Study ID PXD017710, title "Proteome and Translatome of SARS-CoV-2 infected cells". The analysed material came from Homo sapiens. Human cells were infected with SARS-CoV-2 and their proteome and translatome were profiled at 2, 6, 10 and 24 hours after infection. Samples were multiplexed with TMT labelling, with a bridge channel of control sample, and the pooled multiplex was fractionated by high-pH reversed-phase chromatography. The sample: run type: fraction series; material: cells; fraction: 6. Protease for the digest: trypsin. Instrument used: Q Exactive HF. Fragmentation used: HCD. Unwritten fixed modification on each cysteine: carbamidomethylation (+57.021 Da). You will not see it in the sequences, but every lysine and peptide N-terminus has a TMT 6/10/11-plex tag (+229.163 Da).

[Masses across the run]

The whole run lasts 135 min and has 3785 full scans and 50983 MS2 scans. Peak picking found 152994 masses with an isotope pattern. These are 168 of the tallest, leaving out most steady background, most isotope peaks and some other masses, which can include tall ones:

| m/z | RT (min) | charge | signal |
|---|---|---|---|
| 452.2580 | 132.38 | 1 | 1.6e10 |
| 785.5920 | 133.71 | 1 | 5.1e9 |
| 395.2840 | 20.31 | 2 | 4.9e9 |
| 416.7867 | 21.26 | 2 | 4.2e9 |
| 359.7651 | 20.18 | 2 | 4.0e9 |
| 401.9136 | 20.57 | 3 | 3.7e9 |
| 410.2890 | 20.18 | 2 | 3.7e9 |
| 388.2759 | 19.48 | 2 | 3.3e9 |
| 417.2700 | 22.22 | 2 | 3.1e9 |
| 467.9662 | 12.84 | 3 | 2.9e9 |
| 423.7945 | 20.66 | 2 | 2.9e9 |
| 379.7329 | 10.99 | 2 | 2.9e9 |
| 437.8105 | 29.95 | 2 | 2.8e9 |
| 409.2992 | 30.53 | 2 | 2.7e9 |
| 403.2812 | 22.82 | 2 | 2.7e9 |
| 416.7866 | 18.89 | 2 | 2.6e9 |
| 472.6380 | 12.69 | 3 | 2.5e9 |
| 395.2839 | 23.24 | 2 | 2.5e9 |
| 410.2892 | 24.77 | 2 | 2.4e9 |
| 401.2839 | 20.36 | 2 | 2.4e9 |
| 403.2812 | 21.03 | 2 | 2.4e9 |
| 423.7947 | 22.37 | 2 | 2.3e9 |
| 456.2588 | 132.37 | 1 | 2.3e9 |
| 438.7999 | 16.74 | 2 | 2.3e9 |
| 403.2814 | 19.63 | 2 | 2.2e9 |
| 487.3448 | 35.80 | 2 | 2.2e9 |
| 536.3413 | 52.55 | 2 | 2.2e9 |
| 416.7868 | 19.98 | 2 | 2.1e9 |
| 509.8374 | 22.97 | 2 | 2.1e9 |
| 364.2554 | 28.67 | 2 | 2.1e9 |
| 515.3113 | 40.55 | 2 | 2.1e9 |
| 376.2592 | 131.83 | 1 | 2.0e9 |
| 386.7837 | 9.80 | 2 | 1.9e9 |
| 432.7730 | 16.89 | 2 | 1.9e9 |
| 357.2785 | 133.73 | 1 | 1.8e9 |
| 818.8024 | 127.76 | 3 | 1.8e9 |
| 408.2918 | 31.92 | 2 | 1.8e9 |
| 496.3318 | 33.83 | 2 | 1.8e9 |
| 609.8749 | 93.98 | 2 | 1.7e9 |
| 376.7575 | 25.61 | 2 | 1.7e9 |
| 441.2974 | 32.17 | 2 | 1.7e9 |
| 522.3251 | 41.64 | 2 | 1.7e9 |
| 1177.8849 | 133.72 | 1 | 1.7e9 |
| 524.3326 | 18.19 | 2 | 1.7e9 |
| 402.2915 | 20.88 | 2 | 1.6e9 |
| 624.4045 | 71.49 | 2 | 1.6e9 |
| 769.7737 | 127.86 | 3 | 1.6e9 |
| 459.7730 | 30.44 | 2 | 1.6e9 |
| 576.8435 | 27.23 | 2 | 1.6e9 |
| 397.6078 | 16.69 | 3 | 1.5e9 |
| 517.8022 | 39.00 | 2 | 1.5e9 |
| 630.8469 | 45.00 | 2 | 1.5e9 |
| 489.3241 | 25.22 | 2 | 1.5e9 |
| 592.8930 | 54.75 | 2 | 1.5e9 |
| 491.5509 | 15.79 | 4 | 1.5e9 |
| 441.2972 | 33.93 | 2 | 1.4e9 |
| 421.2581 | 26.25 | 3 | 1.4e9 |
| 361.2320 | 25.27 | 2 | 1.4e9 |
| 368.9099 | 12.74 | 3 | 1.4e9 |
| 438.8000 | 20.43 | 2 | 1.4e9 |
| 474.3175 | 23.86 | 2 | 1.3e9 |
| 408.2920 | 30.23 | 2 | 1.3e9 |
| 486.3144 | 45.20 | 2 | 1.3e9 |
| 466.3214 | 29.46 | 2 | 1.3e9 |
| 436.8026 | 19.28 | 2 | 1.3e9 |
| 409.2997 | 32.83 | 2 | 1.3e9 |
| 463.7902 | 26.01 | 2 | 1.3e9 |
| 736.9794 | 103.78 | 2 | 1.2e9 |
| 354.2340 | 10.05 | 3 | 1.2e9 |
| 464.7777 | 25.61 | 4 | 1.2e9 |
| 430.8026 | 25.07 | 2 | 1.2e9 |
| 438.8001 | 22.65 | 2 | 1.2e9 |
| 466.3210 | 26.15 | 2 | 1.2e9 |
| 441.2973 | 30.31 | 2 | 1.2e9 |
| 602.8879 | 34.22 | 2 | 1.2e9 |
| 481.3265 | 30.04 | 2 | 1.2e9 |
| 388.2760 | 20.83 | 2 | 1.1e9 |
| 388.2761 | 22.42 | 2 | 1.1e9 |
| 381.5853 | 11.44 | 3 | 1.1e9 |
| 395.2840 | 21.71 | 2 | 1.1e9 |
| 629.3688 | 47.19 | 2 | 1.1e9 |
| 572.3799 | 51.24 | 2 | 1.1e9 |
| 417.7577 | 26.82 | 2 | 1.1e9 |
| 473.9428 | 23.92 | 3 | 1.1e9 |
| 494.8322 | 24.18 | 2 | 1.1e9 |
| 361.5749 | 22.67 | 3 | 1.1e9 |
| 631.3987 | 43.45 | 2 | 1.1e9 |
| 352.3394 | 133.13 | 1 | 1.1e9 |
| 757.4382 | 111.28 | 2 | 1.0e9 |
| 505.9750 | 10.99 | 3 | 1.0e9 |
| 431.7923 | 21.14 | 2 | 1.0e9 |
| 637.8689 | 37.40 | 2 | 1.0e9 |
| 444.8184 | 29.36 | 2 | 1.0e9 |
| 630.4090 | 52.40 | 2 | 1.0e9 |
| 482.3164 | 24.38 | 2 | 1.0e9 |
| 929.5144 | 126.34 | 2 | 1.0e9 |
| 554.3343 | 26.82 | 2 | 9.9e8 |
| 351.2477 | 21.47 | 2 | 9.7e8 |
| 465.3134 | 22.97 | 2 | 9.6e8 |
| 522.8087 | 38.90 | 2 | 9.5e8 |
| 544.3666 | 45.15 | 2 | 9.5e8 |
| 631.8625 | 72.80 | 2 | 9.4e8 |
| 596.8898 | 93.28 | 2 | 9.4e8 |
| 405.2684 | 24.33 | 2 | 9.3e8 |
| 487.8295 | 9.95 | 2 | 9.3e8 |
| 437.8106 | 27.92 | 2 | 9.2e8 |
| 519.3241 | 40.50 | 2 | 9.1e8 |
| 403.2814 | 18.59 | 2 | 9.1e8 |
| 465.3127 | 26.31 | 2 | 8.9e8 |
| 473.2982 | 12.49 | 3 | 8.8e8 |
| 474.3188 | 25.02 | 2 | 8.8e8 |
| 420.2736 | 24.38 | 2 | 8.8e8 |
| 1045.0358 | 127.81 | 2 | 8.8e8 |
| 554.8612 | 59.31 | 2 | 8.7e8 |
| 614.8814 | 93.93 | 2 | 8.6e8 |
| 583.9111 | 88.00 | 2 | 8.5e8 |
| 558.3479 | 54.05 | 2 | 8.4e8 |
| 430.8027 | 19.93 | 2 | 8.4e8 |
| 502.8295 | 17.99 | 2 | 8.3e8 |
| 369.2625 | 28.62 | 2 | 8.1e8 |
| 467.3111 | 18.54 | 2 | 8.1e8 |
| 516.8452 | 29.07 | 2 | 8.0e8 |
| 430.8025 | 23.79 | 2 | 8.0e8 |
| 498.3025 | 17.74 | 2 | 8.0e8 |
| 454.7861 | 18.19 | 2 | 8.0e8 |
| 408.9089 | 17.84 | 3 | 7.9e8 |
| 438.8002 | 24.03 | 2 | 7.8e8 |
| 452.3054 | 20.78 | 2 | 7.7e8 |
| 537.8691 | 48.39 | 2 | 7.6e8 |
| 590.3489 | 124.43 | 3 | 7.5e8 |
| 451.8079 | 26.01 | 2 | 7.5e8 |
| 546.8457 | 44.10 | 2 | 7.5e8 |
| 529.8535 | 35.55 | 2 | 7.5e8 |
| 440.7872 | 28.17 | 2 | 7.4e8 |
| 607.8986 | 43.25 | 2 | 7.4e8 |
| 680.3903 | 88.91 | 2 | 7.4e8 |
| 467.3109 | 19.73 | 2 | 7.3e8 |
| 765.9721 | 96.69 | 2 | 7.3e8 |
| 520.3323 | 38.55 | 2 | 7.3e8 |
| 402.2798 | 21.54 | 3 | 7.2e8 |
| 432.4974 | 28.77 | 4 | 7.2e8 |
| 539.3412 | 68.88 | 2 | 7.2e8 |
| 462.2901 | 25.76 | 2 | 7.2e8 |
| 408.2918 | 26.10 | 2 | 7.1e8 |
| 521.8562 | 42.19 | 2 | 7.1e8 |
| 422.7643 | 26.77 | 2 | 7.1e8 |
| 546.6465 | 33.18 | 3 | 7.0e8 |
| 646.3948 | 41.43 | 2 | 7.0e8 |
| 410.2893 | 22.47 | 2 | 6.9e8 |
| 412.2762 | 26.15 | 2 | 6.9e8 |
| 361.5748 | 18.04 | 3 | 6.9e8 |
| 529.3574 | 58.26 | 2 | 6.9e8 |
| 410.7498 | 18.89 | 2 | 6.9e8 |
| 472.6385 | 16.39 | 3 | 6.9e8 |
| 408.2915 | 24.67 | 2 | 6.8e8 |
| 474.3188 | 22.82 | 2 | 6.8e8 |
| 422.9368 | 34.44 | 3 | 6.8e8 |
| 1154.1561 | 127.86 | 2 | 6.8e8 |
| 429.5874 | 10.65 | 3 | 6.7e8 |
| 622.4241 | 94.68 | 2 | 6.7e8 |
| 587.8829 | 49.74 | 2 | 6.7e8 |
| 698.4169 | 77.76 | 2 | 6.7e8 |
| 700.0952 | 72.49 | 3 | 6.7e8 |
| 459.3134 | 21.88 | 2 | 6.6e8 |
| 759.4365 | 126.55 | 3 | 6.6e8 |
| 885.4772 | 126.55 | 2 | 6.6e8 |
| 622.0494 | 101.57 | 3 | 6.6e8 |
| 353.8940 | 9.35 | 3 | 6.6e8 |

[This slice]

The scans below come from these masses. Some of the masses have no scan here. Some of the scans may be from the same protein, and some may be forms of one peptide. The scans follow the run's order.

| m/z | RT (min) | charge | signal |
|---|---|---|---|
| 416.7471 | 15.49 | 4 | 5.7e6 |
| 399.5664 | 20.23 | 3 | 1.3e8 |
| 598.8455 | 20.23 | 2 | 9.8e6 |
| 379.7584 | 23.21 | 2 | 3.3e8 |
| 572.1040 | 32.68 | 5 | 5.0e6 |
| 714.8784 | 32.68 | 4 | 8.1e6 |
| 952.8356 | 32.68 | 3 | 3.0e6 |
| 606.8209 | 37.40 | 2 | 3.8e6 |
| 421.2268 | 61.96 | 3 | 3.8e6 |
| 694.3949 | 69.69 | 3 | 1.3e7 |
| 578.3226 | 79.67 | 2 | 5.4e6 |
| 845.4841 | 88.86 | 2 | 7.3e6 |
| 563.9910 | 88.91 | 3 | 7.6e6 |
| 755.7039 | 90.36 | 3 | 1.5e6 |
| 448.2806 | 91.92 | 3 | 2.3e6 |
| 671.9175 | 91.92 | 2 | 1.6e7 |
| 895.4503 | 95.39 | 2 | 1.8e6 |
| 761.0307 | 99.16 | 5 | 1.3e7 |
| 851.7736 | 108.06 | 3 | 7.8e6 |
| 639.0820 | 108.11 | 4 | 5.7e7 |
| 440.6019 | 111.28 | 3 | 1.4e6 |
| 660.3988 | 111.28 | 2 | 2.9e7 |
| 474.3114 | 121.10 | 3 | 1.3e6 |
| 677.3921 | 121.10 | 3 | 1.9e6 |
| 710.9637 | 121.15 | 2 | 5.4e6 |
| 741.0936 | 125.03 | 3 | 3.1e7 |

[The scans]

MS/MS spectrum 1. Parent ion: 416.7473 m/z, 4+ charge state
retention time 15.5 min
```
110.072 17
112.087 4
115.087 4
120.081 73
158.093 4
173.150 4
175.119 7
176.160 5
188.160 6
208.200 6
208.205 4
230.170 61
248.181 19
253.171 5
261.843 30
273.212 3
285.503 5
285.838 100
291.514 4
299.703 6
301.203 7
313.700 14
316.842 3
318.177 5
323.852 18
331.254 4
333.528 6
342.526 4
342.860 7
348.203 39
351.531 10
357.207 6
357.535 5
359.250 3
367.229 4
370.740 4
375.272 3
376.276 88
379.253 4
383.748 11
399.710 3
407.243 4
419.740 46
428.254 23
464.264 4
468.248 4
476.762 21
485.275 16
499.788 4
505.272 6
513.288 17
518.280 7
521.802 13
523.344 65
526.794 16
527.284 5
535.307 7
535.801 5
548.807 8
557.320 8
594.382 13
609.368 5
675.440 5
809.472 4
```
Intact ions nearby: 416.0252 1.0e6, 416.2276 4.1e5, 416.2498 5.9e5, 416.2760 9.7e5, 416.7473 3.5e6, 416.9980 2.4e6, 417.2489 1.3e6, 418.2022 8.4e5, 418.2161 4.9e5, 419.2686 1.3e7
Candidate sequences:
#1 TRRPDNTAFK, 99%
What each peak is: 285.838 = b5^3 | 376.276 = y1 | 120.081 = F immonium | 523.344 = y2 | 230.170 = cleaved tag | 419.740 = b5-NH3^2 | 428.254 = b5^2 | 476.762 = b6-NH3^2 | 323.852 = b6^3 | 485.275 = b6^2 | 526.794 = b7-H2O^2 | 313.700 = b3-NH3^2 | 594.382 = y3 | 357.535 = b7^3 | 527.284 = b7-NH3^2 | 535.801 = b7^2 | 112.087 = R-NH3 immonium | 809.472 = y5 | 370.740 = b4^2 | 359.250 = y1-NH3

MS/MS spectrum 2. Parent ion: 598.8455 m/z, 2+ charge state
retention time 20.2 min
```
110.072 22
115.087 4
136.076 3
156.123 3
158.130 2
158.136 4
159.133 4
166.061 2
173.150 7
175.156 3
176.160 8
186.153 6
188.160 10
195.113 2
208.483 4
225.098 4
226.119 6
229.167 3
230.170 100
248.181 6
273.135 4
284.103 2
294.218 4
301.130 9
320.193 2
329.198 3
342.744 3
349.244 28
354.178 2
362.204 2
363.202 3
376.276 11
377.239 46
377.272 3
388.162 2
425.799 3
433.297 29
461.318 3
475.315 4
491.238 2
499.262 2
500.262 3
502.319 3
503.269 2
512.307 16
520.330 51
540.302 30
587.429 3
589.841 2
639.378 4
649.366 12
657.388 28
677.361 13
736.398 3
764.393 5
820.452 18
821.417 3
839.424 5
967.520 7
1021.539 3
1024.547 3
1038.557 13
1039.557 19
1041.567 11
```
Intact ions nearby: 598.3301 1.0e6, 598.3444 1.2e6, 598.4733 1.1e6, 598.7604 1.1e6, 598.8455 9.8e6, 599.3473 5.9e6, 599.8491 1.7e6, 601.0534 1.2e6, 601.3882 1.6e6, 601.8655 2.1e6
Candidate sequences:
#1 M(ox)SGRSGK, 85%
#2 none of these, 15%
What each peak is: 230.170 = cleaved tag | 520.330 = y3 | 433.297 = y2 | 677.361 = b4 | 649.366 = a4 | 376.276 = y1 | 764.393 = b5 | 502.319 = y3-H2O | 821.417 = b6 | 736.398 = a5 | 589.841 = precursor-H2O^2

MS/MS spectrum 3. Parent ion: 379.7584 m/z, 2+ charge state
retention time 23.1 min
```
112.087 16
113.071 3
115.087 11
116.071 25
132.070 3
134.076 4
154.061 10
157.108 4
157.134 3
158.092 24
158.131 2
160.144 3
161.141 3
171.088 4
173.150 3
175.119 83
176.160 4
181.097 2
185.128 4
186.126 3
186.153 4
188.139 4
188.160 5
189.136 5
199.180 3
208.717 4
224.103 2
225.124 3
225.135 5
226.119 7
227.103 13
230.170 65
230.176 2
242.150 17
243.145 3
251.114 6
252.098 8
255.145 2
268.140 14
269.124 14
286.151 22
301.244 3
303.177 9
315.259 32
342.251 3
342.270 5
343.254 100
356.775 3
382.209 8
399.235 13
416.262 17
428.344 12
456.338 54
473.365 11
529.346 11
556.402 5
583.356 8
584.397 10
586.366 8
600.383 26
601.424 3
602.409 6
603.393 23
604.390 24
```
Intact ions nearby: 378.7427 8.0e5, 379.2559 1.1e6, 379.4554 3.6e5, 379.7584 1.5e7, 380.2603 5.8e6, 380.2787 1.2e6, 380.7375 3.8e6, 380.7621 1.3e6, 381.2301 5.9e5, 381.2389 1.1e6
Candidate sequences: no peptide assigned

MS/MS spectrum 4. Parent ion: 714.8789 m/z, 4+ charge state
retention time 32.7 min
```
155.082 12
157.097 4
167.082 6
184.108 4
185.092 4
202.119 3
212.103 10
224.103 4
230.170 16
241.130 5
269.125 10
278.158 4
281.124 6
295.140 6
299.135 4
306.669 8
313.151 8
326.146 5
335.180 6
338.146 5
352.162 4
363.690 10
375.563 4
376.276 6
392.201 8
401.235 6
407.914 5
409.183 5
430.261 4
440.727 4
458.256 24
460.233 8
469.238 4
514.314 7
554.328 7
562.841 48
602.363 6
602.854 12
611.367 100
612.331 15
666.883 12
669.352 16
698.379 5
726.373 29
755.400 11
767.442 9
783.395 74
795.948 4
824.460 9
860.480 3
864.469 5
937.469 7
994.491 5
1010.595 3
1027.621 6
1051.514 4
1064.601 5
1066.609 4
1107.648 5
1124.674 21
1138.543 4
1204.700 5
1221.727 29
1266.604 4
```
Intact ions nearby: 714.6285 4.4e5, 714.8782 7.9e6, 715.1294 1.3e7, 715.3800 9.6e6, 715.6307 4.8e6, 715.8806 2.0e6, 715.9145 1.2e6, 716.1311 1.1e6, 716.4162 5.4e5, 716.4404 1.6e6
Candidate sequences:
#1 GGGGPGGGGPGGGSAGGPSQPPGGGGPGIRK, 99%
What each peak is: 611.367 = y11^2 | 783.395 = b9 | 562.841 = y10^2 | 1221.727 = y11 | 726.373 = b8 | 458.256 = b4 | 1124.674 = y10 | 669.352 = b7 | 230.170 = cleaved tag | 612.331 = b6 | 602.854 = y11-NH3^2 | 666.883 = y12-NH3^2 | 155.082 = internal GP | 755.400 = a9 | 212.103 = internal GGP | 269.125 = internal GGGP | 824.460 = y16^2 | 767.442 = y14^2 | 313.151 = internal PSQ | 514.314 = y9^2 | 937.469 = b11 | 554.328 = y10-NH3^2 | 295.140 = internal PSQ-H2O | 376.276 = y1 | 1027.621 = y9 | 401.235 = b3 | 167.082 = internal PS-H2O | 407.914 = y11^3 | 1204.700 = y11-NH3 | 698.379 = a8 | 994.491 = b12 | 326.146 = internal PGGGG | 1107.648 = y10-NH3 | 1138.543 = b14 | 299.135 = internal GGPS | 1051.514 = b13 | 185.092 = internal PS | 375.563 = y10^3 | 157.097 = internal PS-CO | 1266.604 = b16 | 795.948 = y15^2 | 430.261 = a4 | 1010.595 = y9-NH3

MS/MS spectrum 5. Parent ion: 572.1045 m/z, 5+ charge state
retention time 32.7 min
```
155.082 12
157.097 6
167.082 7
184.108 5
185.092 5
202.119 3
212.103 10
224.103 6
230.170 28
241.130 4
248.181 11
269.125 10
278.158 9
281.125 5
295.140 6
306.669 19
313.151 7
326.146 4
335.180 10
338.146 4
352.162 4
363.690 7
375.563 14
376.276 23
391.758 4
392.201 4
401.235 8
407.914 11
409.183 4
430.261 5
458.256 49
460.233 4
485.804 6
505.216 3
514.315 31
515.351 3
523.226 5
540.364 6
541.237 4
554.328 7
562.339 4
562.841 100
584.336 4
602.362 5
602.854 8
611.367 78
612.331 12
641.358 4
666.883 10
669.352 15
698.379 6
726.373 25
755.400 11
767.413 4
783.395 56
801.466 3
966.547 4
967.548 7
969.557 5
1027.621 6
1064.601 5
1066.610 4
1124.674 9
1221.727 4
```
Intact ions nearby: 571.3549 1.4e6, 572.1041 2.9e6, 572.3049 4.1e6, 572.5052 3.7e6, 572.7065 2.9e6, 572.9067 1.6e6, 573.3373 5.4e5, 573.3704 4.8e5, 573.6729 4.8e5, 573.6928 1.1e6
The same neutral mass as scan 4, at another charge and at about the same time. Recurring here: that scan's y9, y9^2, y10, y10^2, y10^3, y11, y11^2 and y11^3.
Candidate sequences:
#1 GGGGPGGGGPGGGSAGGPSQPPGGGGPGIRK, 90%
What each peak is: 562.841 = y10^2 | 611.367 = y11^2 | 783.395 = b9 | 458.256 = b4 | 514.315 = y9^2 | 230.170 = cleaved tag | 726.373 = b8 | 376.276 = y1 | 669.352 = b7 | 375.563 = y10^3 | 612.331 = b6 | 155.082 = internal GP | 755.400 = a9 | 407.914 = y11^3 | 212.103 = internal GGP | 666.883 = y12-NH3^2 | 269.125 = internal GGGP | 1124.674 = y10 | 602.854 = y11-NH3^2 | 401.235 = b3 | 167.082 = internal PS-H2O | 554.328 = y10-NH3^2 | 313.151 = internal PSQ | 1027.621 = y9 | 157.097 = internal PS-CO | 295.140 = internal PSQ-H2O | 485.804 = y8^2 | 698.379 = a8 | 430.261 = a4 | 185.092 = internal PS | 326.146 = internal PGGGG | 1221.727 = y11 | 391.758 = y5-NH3^2 | 641.358 = a7 | 584.336 = a6 | 515.351 = y2-NH3

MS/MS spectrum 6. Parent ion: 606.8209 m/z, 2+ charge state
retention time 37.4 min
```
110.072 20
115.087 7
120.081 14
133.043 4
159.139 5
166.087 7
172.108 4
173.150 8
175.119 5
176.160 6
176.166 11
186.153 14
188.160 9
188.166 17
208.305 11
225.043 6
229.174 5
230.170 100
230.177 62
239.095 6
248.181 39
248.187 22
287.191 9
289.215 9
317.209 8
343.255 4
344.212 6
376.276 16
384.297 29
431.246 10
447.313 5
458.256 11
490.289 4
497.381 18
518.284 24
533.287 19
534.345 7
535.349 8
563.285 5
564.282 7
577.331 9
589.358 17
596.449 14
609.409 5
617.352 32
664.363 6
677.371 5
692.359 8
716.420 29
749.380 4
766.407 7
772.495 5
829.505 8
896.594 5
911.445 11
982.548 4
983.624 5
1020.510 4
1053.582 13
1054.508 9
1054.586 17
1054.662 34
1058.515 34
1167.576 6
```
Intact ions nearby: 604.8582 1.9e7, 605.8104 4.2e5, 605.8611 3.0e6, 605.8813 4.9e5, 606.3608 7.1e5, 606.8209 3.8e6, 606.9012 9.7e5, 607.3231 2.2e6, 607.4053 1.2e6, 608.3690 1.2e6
Candidate sequences: not identified

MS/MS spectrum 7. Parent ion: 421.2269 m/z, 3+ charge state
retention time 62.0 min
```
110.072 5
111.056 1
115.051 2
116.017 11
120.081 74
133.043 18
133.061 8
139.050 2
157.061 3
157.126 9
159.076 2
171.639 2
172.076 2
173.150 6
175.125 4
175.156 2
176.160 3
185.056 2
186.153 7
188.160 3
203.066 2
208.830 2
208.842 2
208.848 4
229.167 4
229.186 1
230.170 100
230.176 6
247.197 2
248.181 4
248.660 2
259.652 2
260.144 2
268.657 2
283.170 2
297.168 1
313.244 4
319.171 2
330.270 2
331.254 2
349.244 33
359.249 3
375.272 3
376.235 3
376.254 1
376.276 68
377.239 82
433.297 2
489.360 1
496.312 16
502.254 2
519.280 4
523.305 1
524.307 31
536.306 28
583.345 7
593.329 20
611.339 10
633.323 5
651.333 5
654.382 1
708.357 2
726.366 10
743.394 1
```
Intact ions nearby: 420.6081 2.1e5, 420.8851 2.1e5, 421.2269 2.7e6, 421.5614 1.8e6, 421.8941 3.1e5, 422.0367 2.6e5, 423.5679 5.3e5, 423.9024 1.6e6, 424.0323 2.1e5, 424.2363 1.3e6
Candidate sequences: no confident match

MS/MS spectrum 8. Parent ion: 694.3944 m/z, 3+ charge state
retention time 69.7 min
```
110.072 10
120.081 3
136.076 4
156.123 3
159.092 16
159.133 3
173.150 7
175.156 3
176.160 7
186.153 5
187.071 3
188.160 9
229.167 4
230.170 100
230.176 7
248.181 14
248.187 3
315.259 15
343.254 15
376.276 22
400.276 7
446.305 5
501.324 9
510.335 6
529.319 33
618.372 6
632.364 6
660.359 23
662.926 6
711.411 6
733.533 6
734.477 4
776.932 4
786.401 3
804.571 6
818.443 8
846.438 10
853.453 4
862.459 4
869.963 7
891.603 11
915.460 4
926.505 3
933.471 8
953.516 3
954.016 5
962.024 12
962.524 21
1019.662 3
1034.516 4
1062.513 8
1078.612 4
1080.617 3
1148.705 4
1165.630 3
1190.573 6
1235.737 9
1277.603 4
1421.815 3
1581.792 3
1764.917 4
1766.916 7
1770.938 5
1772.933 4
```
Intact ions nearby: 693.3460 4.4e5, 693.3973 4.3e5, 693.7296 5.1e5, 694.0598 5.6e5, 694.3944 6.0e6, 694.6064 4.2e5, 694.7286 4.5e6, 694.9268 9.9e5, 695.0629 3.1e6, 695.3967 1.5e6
Candidate sequences:
#1 LIFLFRQ(deam)DPSEEK, 45%
#2 none of these, 55%
What each peak is: 230.170 = cleaved tag | 376.276 = y1 | 315.259 = a1 | 343.254 = b1 | 501.324 = b6-H2O^2 | 933.471 = y6 | 1062.513 = y7 | 818.443 = y5 | 869.963 = y12^2 | 632.364 = b8^2 | 510.335 = b6^2 | 915.460 = y6-H2O | 1148.705 = b7 | 853.453 = b12^2 | 1019.662 = b6 | 120.081 = F immonium

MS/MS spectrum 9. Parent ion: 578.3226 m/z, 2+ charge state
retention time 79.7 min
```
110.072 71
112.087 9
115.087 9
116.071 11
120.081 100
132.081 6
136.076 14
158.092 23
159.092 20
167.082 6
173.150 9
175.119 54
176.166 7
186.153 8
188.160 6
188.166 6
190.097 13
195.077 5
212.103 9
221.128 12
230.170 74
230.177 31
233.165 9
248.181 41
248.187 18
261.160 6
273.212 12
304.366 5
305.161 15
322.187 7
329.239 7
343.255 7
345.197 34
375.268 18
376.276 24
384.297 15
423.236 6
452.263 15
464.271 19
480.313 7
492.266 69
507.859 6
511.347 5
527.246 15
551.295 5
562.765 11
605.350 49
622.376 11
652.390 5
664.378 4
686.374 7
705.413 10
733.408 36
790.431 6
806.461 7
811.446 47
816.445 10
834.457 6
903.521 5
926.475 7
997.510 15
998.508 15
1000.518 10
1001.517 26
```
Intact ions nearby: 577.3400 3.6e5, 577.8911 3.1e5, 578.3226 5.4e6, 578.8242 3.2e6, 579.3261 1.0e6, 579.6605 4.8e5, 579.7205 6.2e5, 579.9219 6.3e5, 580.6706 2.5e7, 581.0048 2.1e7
Candidate sequences:
#1 DFLQTFR, 99%
What each peak is: 120.081 = F immonium | 230.170 = cleaved tag | 492.266 = b2 | 175.119 = y1 | 605.350 = b3 | 811.446 = y6 | 733.408 = b4 | 345.197 = b1 | 158.092 = y1-NH3 | 464.271 = a2 | 305.161 = y2-NH3 | 705.413 = a4 | 816.445 = b5-H2O | 233.165 = internal FL-CO | 112.087 = R-NH3 immonium | 806.461 = a5 | 322.187 = y2 | 834.457 = b5 | 423.236 = y3 | 261.160 = internal FL | 551.295 = y4 | 664.378 = y5

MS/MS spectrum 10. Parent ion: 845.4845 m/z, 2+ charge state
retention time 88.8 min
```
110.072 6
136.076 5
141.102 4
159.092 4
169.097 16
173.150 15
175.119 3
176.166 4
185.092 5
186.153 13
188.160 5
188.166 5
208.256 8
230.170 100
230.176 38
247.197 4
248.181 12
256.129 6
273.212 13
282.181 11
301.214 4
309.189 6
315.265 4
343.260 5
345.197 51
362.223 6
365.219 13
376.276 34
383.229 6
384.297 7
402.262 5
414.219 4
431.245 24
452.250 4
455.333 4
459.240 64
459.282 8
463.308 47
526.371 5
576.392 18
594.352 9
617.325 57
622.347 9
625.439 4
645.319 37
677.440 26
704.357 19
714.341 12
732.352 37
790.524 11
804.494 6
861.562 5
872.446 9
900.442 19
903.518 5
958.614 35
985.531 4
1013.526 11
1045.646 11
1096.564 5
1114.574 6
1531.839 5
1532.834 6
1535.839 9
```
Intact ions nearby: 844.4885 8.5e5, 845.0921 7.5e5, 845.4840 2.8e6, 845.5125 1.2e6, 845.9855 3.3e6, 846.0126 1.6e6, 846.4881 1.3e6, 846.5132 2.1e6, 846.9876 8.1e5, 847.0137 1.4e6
Candidate sequences:
#1 DNWSPALTISK, 99%
What each peak is: 230.170 = cleaved tag | 459.240 = b2 | 617.325 = a3 | 345.197 = b1 | 463.308 = y2 | 732.352 = b4 | 645.319 = b3 | 958.614 = y7 | 376.276 = y1 | 677.440 = y4 | 431.245 = a2 | 704.357 = a4 | 900.442 = b6 | 576.392 = y3 | 169.097 = internal PA | 714.341 = b4-H2O | 1013.526 = b7 | 1045.646 = y8 | 282.181 = internal PAL | 790.524 = y5 | 872.446 = a6 | 1114.574 = b8 | 256.129 = internal SPA | 383.229 = internal PALT | 1096.564 = b8-H2O | 861.562 = y6 | 185.092 = internal SP | 985.531 = a7 | 141.102 = internal PA-CO | 159.092 = W immonium

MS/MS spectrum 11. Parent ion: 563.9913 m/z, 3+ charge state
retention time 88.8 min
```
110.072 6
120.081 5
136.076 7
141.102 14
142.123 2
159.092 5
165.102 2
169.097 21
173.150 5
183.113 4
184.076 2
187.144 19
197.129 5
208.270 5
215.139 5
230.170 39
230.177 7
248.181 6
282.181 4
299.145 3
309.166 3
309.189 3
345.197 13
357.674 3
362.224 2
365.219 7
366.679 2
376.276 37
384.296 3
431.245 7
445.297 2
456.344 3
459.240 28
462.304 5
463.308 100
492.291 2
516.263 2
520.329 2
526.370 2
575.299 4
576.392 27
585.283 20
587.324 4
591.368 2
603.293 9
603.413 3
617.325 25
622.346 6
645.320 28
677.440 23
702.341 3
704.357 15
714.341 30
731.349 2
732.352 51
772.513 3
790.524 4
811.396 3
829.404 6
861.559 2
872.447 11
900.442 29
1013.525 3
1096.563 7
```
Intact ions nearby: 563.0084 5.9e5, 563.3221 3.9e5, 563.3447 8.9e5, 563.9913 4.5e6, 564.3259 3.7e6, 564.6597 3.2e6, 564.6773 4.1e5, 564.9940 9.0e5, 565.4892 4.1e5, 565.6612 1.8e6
The same neutral mass as scan 10, at another charge and at about the same time. The peaks in common include that scan's b6, b7, y1, y2, y3, y4, y5 and y6.
Candidate sequences:
#1 DNWSPALTISK, 99%
What each peak is: 463.308 = y2 | 732.352 = b4 | 230.170 = cleaved tag | 376.276 = y1 | 714.341 = b4-H2O | 900.442 = b6 | 459.240 = b2 | 645.320 = b3 | 576.392 = y3 | 617.325 = a3 | 677.440 = y4 | 169.097 = internal PA | 187.144 = internal LT-CO | 704.357 = a4 | 141.102 = internal PA-CO | 345.197 = b1 | 872.447 = a6 | 431.245 = a2 | 1096.563 = b8-H2O | 829.404 = b5 | 159.092 = W immonium | 215.139 = internal LT | 197.129 = internal LT-H2O | 282.181 = internal PAL | 790.524 = y5 | 811.396 = b5-H2O | 1013.525 = b7 | 772.513 = y5-H2O | 861.559 = y6 | 445.297 = y2-H2O

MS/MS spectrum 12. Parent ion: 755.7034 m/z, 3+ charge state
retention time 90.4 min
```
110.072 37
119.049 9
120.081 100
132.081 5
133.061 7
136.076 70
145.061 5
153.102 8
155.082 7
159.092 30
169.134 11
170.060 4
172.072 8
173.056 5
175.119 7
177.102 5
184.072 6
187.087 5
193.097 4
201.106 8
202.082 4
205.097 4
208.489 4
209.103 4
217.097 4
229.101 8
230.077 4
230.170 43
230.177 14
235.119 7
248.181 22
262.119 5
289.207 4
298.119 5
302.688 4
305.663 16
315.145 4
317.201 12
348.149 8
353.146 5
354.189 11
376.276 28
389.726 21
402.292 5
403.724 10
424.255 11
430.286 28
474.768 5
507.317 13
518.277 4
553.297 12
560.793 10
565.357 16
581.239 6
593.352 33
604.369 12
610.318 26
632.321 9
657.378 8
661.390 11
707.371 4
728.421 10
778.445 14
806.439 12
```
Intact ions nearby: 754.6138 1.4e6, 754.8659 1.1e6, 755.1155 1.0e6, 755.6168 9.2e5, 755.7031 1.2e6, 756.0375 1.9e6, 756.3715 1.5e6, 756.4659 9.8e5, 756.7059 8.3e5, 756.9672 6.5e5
Candidate sequences:
#1 GHEGPVWQVAWAHPMYGN, 99%
What each peak is: 136.076 = Y immonium | 230.170 = cleaved tag | 110.072 = H immonium | 159.092 = W immonium | 610.318 = b4 | 305.663 = b4^2 | 778.445 = a6 | 553.297 = b3 | 806.439 = b6 | 354.189 = b5^2 | 424.255 = b2 | 560.793 = b8^2 | 403.724 = b6^2 | 172.072 = y2-H2O | 133.061 = y1 | 581.239 = y5 | 353.146 = y3 | 173.056 = y2-NH3 | 707.371 = b5

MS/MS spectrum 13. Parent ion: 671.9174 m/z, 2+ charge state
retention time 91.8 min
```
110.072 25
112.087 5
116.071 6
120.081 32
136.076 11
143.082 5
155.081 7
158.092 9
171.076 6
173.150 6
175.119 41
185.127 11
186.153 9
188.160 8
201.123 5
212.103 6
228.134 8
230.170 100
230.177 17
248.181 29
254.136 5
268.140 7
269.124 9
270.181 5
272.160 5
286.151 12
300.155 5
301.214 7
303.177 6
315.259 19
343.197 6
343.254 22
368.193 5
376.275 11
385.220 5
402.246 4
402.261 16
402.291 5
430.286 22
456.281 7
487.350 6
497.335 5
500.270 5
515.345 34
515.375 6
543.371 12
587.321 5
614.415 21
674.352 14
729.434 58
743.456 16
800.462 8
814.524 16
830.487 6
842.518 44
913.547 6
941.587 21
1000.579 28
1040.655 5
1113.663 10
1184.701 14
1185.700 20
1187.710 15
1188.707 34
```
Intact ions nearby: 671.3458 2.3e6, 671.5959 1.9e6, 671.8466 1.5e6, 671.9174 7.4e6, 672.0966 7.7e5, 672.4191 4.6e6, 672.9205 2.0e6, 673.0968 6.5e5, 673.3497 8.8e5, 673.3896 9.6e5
Candidate sequences:
#1 LSLEGIVVQR, 99%
What each peak is: 230.170 = cleaved tag | 729.434 = b5 | 842.518 = b6 | 175.119 = y1 | 1000.579 = y9 | 343.254 = b1 | 430.286 = b2 | 941.587 = b7 | 315.259 = a1 | 814.524 = a6 | 286.151 = y2-NH3 | 543.371 = b3 | 158.092 = y1-NH3 | 800.462 = y7 | 515.375 = a3 | 303.177 = y2 | 913.547 = y8 | 270.181 = internal GIV | 402.291 = a2 | 112.087 = R-NH3 immonium | 1040.655 = b8 | 300.155 = internal LEG | 385.220 = y3-NH3 | 402.246 = y3

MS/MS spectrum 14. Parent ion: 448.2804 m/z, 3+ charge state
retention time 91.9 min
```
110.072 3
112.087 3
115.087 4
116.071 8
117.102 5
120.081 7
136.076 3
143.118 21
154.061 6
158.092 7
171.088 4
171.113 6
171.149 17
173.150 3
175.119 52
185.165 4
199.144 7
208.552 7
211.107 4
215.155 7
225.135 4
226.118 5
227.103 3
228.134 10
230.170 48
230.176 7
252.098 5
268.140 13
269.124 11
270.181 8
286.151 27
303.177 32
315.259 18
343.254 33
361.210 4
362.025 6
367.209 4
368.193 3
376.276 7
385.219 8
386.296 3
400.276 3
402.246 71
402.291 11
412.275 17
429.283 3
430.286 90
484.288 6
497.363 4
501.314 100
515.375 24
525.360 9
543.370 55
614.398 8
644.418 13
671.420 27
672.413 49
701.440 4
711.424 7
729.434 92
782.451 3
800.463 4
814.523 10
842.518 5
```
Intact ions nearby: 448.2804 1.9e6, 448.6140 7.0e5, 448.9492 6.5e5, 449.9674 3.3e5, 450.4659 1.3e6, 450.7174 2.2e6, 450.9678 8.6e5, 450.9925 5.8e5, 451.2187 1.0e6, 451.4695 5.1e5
The same neutral mass as scan 13, at another charge and at about the same time. Shared peaks include scan 13's b2, b3, b5, b6, y1, y2, y3 and y7.
Candidate sequences:
#1 LSLEGIVVQR, 99%
What each peak is: 501.314 = y4 | 729.434 = b5 | 430.286 = b2 | 402.246 = y3 | 543.370 = b3 | 175.119 = y1 | 672.413 = b4 | 230.170 = cleaved tag | 343.254 = b1 | 303.177 = y2 | 286.151 = y2-NH3 | 671.420 = y6 | 515.375 = a3 | 143.118 = internal GI-CO | 315.259 = a1 | 412.275 = b2-H2O | 171.149 = internal VV-CO | 644.418 = a4 | 402.291 = a2 | 228.134 = internal VQ | 814.523 = a6 | 525.360 = b3-H2O | 385.219 = y3-NH3 | 614.398 = y5 | 270.181 = internal GIV | 158.092 = y1-NH3 | 199.144 = internal VV | 711.424 = b5-H2O | 484.288 = y4-NH3 | 171.113 = internal GI | 842.518 = b6 | 701.440 = a5 | 800.463 = y7 | 782.451 = y7-H2O | 112.087 = R-NH3 immonium

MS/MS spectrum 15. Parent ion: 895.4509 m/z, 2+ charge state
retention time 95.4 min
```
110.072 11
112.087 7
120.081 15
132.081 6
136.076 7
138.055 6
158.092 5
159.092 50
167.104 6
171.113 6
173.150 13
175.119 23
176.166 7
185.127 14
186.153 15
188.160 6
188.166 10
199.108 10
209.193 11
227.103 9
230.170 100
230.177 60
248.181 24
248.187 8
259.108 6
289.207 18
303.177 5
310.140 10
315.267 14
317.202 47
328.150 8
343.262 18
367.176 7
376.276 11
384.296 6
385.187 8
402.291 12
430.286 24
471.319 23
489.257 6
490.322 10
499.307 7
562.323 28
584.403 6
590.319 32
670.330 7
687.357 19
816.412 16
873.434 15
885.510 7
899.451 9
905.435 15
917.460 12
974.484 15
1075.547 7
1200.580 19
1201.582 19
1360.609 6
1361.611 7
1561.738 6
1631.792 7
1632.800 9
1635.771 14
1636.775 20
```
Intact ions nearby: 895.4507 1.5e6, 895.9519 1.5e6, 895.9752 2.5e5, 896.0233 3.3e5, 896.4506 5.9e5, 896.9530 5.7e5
Candidate sequences:
#1 SLCPETWPTWAGR, 99%
What each peak is: 230.170 = cleaved tag | 159.092 = W immonium | 317.202 = b1 | 590.319 = b3 | 562.323 = a3 | 430.286 = b2 | 175.119 = y1 | 289.207 = a1 | 816.412 = b5 | 873.434 = y7 | 974.484 = y8 | 917.460 = b6 | 402.291 = a2 | 310.140 = internal PET-H2O | 899.451 = b6-H2O | 328.150 = internal PET | 385.187 = internal TWP | 1361.611 = y11 isotope | 367.176 = internal TWP-H2O | 670.330 = y6-NH3 | 112.087 = R-NH3 immonium | 1360.609 = y11 | 489.257 = y4 | 303.177 = y3 | 158.092 = y1-NH3

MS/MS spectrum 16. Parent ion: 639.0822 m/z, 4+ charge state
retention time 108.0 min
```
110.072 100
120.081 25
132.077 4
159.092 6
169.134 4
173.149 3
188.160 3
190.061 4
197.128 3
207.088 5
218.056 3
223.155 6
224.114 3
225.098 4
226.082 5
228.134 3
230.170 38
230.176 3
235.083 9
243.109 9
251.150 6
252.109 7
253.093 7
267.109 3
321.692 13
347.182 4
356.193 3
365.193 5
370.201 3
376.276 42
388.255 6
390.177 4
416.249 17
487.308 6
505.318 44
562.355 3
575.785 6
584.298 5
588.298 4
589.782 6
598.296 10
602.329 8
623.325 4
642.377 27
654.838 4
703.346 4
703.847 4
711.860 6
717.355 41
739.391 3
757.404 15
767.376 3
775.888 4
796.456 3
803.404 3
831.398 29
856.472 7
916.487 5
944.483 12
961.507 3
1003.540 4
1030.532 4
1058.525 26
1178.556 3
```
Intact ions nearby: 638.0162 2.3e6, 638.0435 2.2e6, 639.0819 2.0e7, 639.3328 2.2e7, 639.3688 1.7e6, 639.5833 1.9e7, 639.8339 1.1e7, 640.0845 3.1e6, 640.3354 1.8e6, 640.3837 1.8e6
Candidate sequences:
#1 WWDNLNHLNQFVDHEK, 99%
What each peak is: 110.072 = H immonium | 505.318 = y2 | 376.276 = y1 | 717.355 = b3 | 230.170 = cleaved tag | 831.398 = b4 | 642.377 = y3 | 1058.525 = b6 | 120.081 = F immonium | 416.249 = b1 | 757.404 = y4 | 321.692 = y3^2 | 944.483 = b5 | 598.296 = b7^2 | 243.109 = internal NQ | 602.329 = b2 | 252.109 = internal NH | 253.093 = internal DH | 856.472 = y5 | 711.860 = b9^2 | 487.308 = y2-H2O | 589.782 = b7-NH3^2 | 251.150 = internal HL | 223.155 = internal HL-CO | 159.092 = W immonium | 388.255 = a1 | 365.193 = internal LNH | 916.487 = a5 | 390.177 = internal NQF | 703.847 = b9-NH3^2 isotope | 225.098 = internal DH-CO | 1003.540 = y6 | 703.346 = b9-NH3^2 | 775.888 = b10^2 | 654.838 = b8^2 | 1030.532 = a6 | 623.325 = y8^2 | 228.134 = internal NL | 267.109 = internal HE | 356.193 = internal LNQ | 739.391 = y4-H2O | 803.404 = a4 | 370.201 = y4-H2O^2 | 224.114 = internal NH-CO | 767.376 = b10-NH3^2 | 1178.556 = b7-NH3

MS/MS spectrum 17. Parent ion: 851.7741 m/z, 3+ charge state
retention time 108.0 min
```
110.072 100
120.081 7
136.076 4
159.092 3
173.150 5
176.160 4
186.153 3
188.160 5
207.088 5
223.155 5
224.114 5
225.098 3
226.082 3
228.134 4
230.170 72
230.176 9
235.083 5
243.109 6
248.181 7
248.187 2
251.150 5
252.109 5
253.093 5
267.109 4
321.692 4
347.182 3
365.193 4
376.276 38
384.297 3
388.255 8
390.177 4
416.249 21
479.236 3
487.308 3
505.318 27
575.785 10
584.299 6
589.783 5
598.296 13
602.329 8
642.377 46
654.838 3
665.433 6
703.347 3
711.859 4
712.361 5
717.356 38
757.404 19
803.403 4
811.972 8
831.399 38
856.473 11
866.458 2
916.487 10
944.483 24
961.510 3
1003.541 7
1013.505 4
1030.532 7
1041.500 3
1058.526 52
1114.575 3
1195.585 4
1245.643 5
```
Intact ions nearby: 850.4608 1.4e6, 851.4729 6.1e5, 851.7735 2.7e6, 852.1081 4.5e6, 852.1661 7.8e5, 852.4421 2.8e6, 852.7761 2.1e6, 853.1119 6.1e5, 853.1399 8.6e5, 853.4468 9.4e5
The same neutral mass as scan 16, at another charge and at about the same time. Recurring here: scan 16's b9^2, y1, y2, y3, y3^2, y4, y5 and y6.
Candidate sequences:
#1 WWDNLNHLNQFVDHEK, 99%
What each peak is: 110.072 = H immonium | 230.170 = cleaved tag | 1058.526 = b6 | 642.377 = y3 | 831.399 = b4 | 717.356 = b3 | 376.276 = y1 | 505.318 = y2 | 944.483 = b5 | 416.249 = b1 | 757.404 = y4 | 598.296 = b7^2 | 856.473 = y5 | 916.487 = a5 | 602.329 = b2 | 388.255 = a1 | 1030.532 = a6 | 1003.541 = y6 | 120.081 = F immonium | 243.109 = internal NQ | 251.150 = internal HL | 589.783 = b7-NH3^2 | 712.361 = b9^2 isotope | 224.114 = internal NH-CO | 1245.643 = y8 | 223.155 = internal HL-CO | 252.109 = internal NH | 253.093 = internal DH | 711.859 = b9^2 | 365.193 = internal LNH | 321.692 = y3^2 | 390.177 = internal NQF | 1195.585 = b7 | 228.134 = internal NL | 803.403 = a4 | 267.109 = internal HE | 487.308 = y2-H2O | 654.838 = b8^2 | 1041.500 = b6-NH3 | 1114.575 = y7-NH3 | 703.347 = b9-NH3^2 | 159.092 = W immonium | 479.236 = internal NLNH | 225.098 = internal DH-CO

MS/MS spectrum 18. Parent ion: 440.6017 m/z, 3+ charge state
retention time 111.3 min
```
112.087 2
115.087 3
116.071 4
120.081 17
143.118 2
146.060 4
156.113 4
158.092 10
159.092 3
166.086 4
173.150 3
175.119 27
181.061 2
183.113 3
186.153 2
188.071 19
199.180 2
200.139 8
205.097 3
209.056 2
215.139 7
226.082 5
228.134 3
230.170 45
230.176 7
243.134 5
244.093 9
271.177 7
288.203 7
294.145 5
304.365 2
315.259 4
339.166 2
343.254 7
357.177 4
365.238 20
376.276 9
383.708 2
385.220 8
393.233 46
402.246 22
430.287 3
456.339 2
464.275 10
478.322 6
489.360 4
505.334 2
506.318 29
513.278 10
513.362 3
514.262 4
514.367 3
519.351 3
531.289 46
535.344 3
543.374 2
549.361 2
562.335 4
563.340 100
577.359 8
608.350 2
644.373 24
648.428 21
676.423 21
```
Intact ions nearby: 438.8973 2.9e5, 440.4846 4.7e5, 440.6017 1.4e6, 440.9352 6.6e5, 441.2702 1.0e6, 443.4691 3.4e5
Candidate sequences:
#1 YLGLLENLR, 99%
What each peak is: 563.340 = b3 | 393.233 = b1 | 531.289 = y4 | 230.170 = cleaved tag | 506.318 = b2 | 175.119 = y1 | 644.373 = y5 | 402.246 = y3 | 676.423 = b4 | 648.428 = a4 | 365.238 = a1 | 158.092 = y1-NH3 | 513.278 = y4-H2O | 244.093 = internal EN | 200.139 = internal NL-CO | 385.220 = y3-NH3 | 271.177 = y2-NH3 | 215.139 = internal LE-CO | 288.203 = y2 | 478.322 = a2 | 243.134 = internal LE | 226.082 = internal EN-H2O | 357.177 = internal LEN | 514.262 = y4-NH3 | 535.344 = a3 | 228.134 = internal NL | 112.087 = R-NH3 immonium | 339.166 = internal LEN-H2O

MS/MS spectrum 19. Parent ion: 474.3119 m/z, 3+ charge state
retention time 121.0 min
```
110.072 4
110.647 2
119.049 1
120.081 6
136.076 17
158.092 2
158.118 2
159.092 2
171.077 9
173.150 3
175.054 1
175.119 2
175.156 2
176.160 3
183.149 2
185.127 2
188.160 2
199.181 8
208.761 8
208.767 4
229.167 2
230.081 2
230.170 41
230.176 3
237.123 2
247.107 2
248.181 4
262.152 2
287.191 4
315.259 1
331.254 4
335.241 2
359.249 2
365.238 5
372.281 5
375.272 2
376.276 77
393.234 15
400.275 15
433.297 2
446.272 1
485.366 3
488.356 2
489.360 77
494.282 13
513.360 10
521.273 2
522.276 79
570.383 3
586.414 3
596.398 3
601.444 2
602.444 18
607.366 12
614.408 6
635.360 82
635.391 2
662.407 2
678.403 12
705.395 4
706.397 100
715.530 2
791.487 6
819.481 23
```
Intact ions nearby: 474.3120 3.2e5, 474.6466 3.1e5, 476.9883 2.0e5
Candidate sequences:
#1 YELALILK, 99%
What each peak is: 706.397 = b4 | 635.360 = b3 | 522.276 = b2 | 489.360 = y2 | 376.276 = y1 | 230.170 = cleaved tag | 819.481 = b5 | 602.444 = y3 | 136.076 = Y immonium | 393.234 = b1 | 494.282 = a2 | 607.366 = a3 | 678.403 = a4 | 791.487 = a5 | 365.238 = a1 | 715.530 = y4 | 359.249 = y1-NH3 | 185.127 = internal LA

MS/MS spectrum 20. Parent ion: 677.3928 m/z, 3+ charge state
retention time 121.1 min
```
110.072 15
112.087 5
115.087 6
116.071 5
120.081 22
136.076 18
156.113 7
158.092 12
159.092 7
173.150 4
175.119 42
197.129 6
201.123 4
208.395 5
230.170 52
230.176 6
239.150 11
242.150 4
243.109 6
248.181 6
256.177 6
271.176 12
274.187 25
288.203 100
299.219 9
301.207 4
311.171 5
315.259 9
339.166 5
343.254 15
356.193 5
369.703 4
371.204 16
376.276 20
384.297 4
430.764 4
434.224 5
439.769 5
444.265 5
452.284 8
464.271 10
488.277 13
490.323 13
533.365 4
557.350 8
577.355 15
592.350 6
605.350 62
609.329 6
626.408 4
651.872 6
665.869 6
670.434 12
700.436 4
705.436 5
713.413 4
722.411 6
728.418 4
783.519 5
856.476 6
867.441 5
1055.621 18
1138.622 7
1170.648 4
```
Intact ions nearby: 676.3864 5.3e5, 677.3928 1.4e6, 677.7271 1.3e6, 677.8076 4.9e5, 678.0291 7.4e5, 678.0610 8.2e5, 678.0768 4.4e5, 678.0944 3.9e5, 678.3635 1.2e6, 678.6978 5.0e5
Candidate sequences:
#1 IFDVRN(deam)GGQILIADLR, 99%
What each peak is: 288.203 = y2 | 605.350 = b3 | 230.170 = cleaved tag | 175.119 = y1 | 120.081 = F immonium | 1055.621 = y10 | 371.204 = internal DVR | 577.355 = a3 | 343.254 = b1 | 490.323 = b2 | 488.277 = b6^2 | 271.176 = y2-NH3 | 158.092 = y1-NH3 | 315.259 = a1 | 722.411 = b11^2 | 256.177 = internal VR | 243.109 = internal GGQ | 609.329 = b9^2 | 665.869 = b10^2 | 112.087 = R-NH3 immonium | 356.193 = internal GGQI | 242.150 = internal QI | 700.436 = y6 | 713.413 = y13^2 | 430.764 = b5^2 | 1170.648 = y11

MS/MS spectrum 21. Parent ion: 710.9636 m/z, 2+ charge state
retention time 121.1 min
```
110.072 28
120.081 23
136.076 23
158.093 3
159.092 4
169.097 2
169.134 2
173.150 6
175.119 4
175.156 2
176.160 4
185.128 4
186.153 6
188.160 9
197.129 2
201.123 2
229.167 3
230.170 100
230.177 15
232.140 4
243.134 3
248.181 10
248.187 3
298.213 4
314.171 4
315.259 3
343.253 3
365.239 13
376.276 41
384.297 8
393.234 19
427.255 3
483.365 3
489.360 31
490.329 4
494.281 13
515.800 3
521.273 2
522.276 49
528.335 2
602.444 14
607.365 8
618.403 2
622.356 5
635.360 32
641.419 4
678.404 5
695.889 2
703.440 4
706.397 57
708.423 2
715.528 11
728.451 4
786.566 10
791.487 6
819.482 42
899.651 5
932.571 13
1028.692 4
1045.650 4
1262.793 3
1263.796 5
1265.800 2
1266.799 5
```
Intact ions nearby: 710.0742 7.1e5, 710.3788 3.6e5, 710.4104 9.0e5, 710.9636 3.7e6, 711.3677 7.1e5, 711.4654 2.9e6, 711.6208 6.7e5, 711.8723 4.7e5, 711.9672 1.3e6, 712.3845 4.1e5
The same neutral mass as scan 19, in a different charge state and at about the same time. The peaks in common include that scan's b2, b3, b4, b5, y1, y2, y3 and y4.
Candidate sequences:
#1 YELALILK, 99%
What each peak is: 230.170 = cleaved tag | 706.397 = b4 | 522.276 = b2 | 819.482 = b5 | 376.276 = y1 | 635.360 = b3 | 489.360 = y2 | 136.076 = Y immonium | 393.234 = b1 | 602.444 = y3 | 494.281 = a2 | 365.239 = a1 | 932.571 = b6 | 715.528 = y4 | 786.566 = y5 | 607.365 = a3 | 791.487 = a5 | 899.651 = y6 | 678.404 = a4 | 314.171 = internal ELA | 298.213 = internal LAL | 185.128 = internal LA | 1045.650 = b7 | 1028.692 = y7 | 427.255 = internal ELAL | 243.134 = internal EL

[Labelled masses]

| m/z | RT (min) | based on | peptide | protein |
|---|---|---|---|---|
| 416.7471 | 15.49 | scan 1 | TRRPDNTAFK | TMEM30A |
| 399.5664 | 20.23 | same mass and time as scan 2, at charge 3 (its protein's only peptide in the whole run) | M(ox)SGRSGK | MACROH2A2 (rests on one peptide) |
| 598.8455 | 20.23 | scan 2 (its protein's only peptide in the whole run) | M(ox)SGRSGK | MACROH2A2 (rests on one peptide) |
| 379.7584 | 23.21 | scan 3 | no label | - |
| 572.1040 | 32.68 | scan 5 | GGGGPGGGGPGGGSAGGPSQPPGGGGPGIRK | KHSRP |
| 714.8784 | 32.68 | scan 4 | GGGGPGGGGPGGGSAGGPSQPPGGGGPGIRK | KHSRP |
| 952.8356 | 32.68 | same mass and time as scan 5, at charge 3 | GGGGPGGGGPGGGSAGGPSQPPGGGGPGIRK | KHSRP |
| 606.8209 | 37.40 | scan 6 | no label | - |
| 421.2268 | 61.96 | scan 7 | no label | - |
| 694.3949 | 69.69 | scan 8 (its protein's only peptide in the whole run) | LIFLFRQ(deam)DPSEEK (only a guess) | CLSTN1, if the peptide is right (rests on one peptide) |
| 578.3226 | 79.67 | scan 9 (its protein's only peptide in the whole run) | DFLQTFR | MTG1 (rests on one peptide) |
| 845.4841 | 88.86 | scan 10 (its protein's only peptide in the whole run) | DNWSPALTISK | UBE2E1 (or a close relative) (rests on one peptide) |
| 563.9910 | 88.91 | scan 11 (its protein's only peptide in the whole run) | DNWSPALTISK | UBE2E1 (or a close relative) (rests on one peptide) |
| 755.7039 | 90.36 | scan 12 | GHEGPVWQVAWAHPMYGN | SEC13 |
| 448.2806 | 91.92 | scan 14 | LSLEGIVVQR | GTF2F2 |
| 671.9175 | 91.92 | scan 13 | LSLEGIVVQR | GTF2F2 |
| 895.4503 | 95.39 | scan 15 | SLCPETWPTWAGR | MYO1C |
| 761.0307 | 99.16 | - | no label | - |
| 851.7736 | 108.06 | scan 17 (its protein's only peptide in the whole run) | WWDNLNHLNQFVDHEK | IDI1 (rests on one peptide) |
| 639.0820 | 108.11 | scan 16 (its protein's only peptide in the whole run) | WWDNLNHLNQFVDHEK | IDI1 (rests on one peptide) |
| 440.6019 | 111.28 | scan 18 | YLGLLENLR | MYO1C |
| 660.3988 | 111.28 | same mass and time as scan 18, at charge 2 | YLGLLENLR | MYO1C |
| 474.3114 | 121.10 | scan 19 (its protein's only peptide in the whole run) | YELALILK | MRPS6 (rests on one peptide) |
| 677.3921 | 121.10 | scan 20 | IFDVRN(deam)GGQILIADLR | SEC13 |
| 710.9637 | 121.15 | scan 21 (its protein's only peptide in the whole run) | YELALILK | MRPS6 (rests on one peptide) |
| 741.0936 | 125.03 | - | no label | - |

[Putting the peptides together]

- Scans 12 and 20: 2 peptides of Protein SEC13 homolog (SEC13, P55735). These scans cover residues 39-72 of its 322 residues.
- Scans 15 and 18: 2 peptides of Unconventional myosin-Ic (MYO1C, O00159). These scans cover residues 648-656 and 677-689 of its 1063 residues.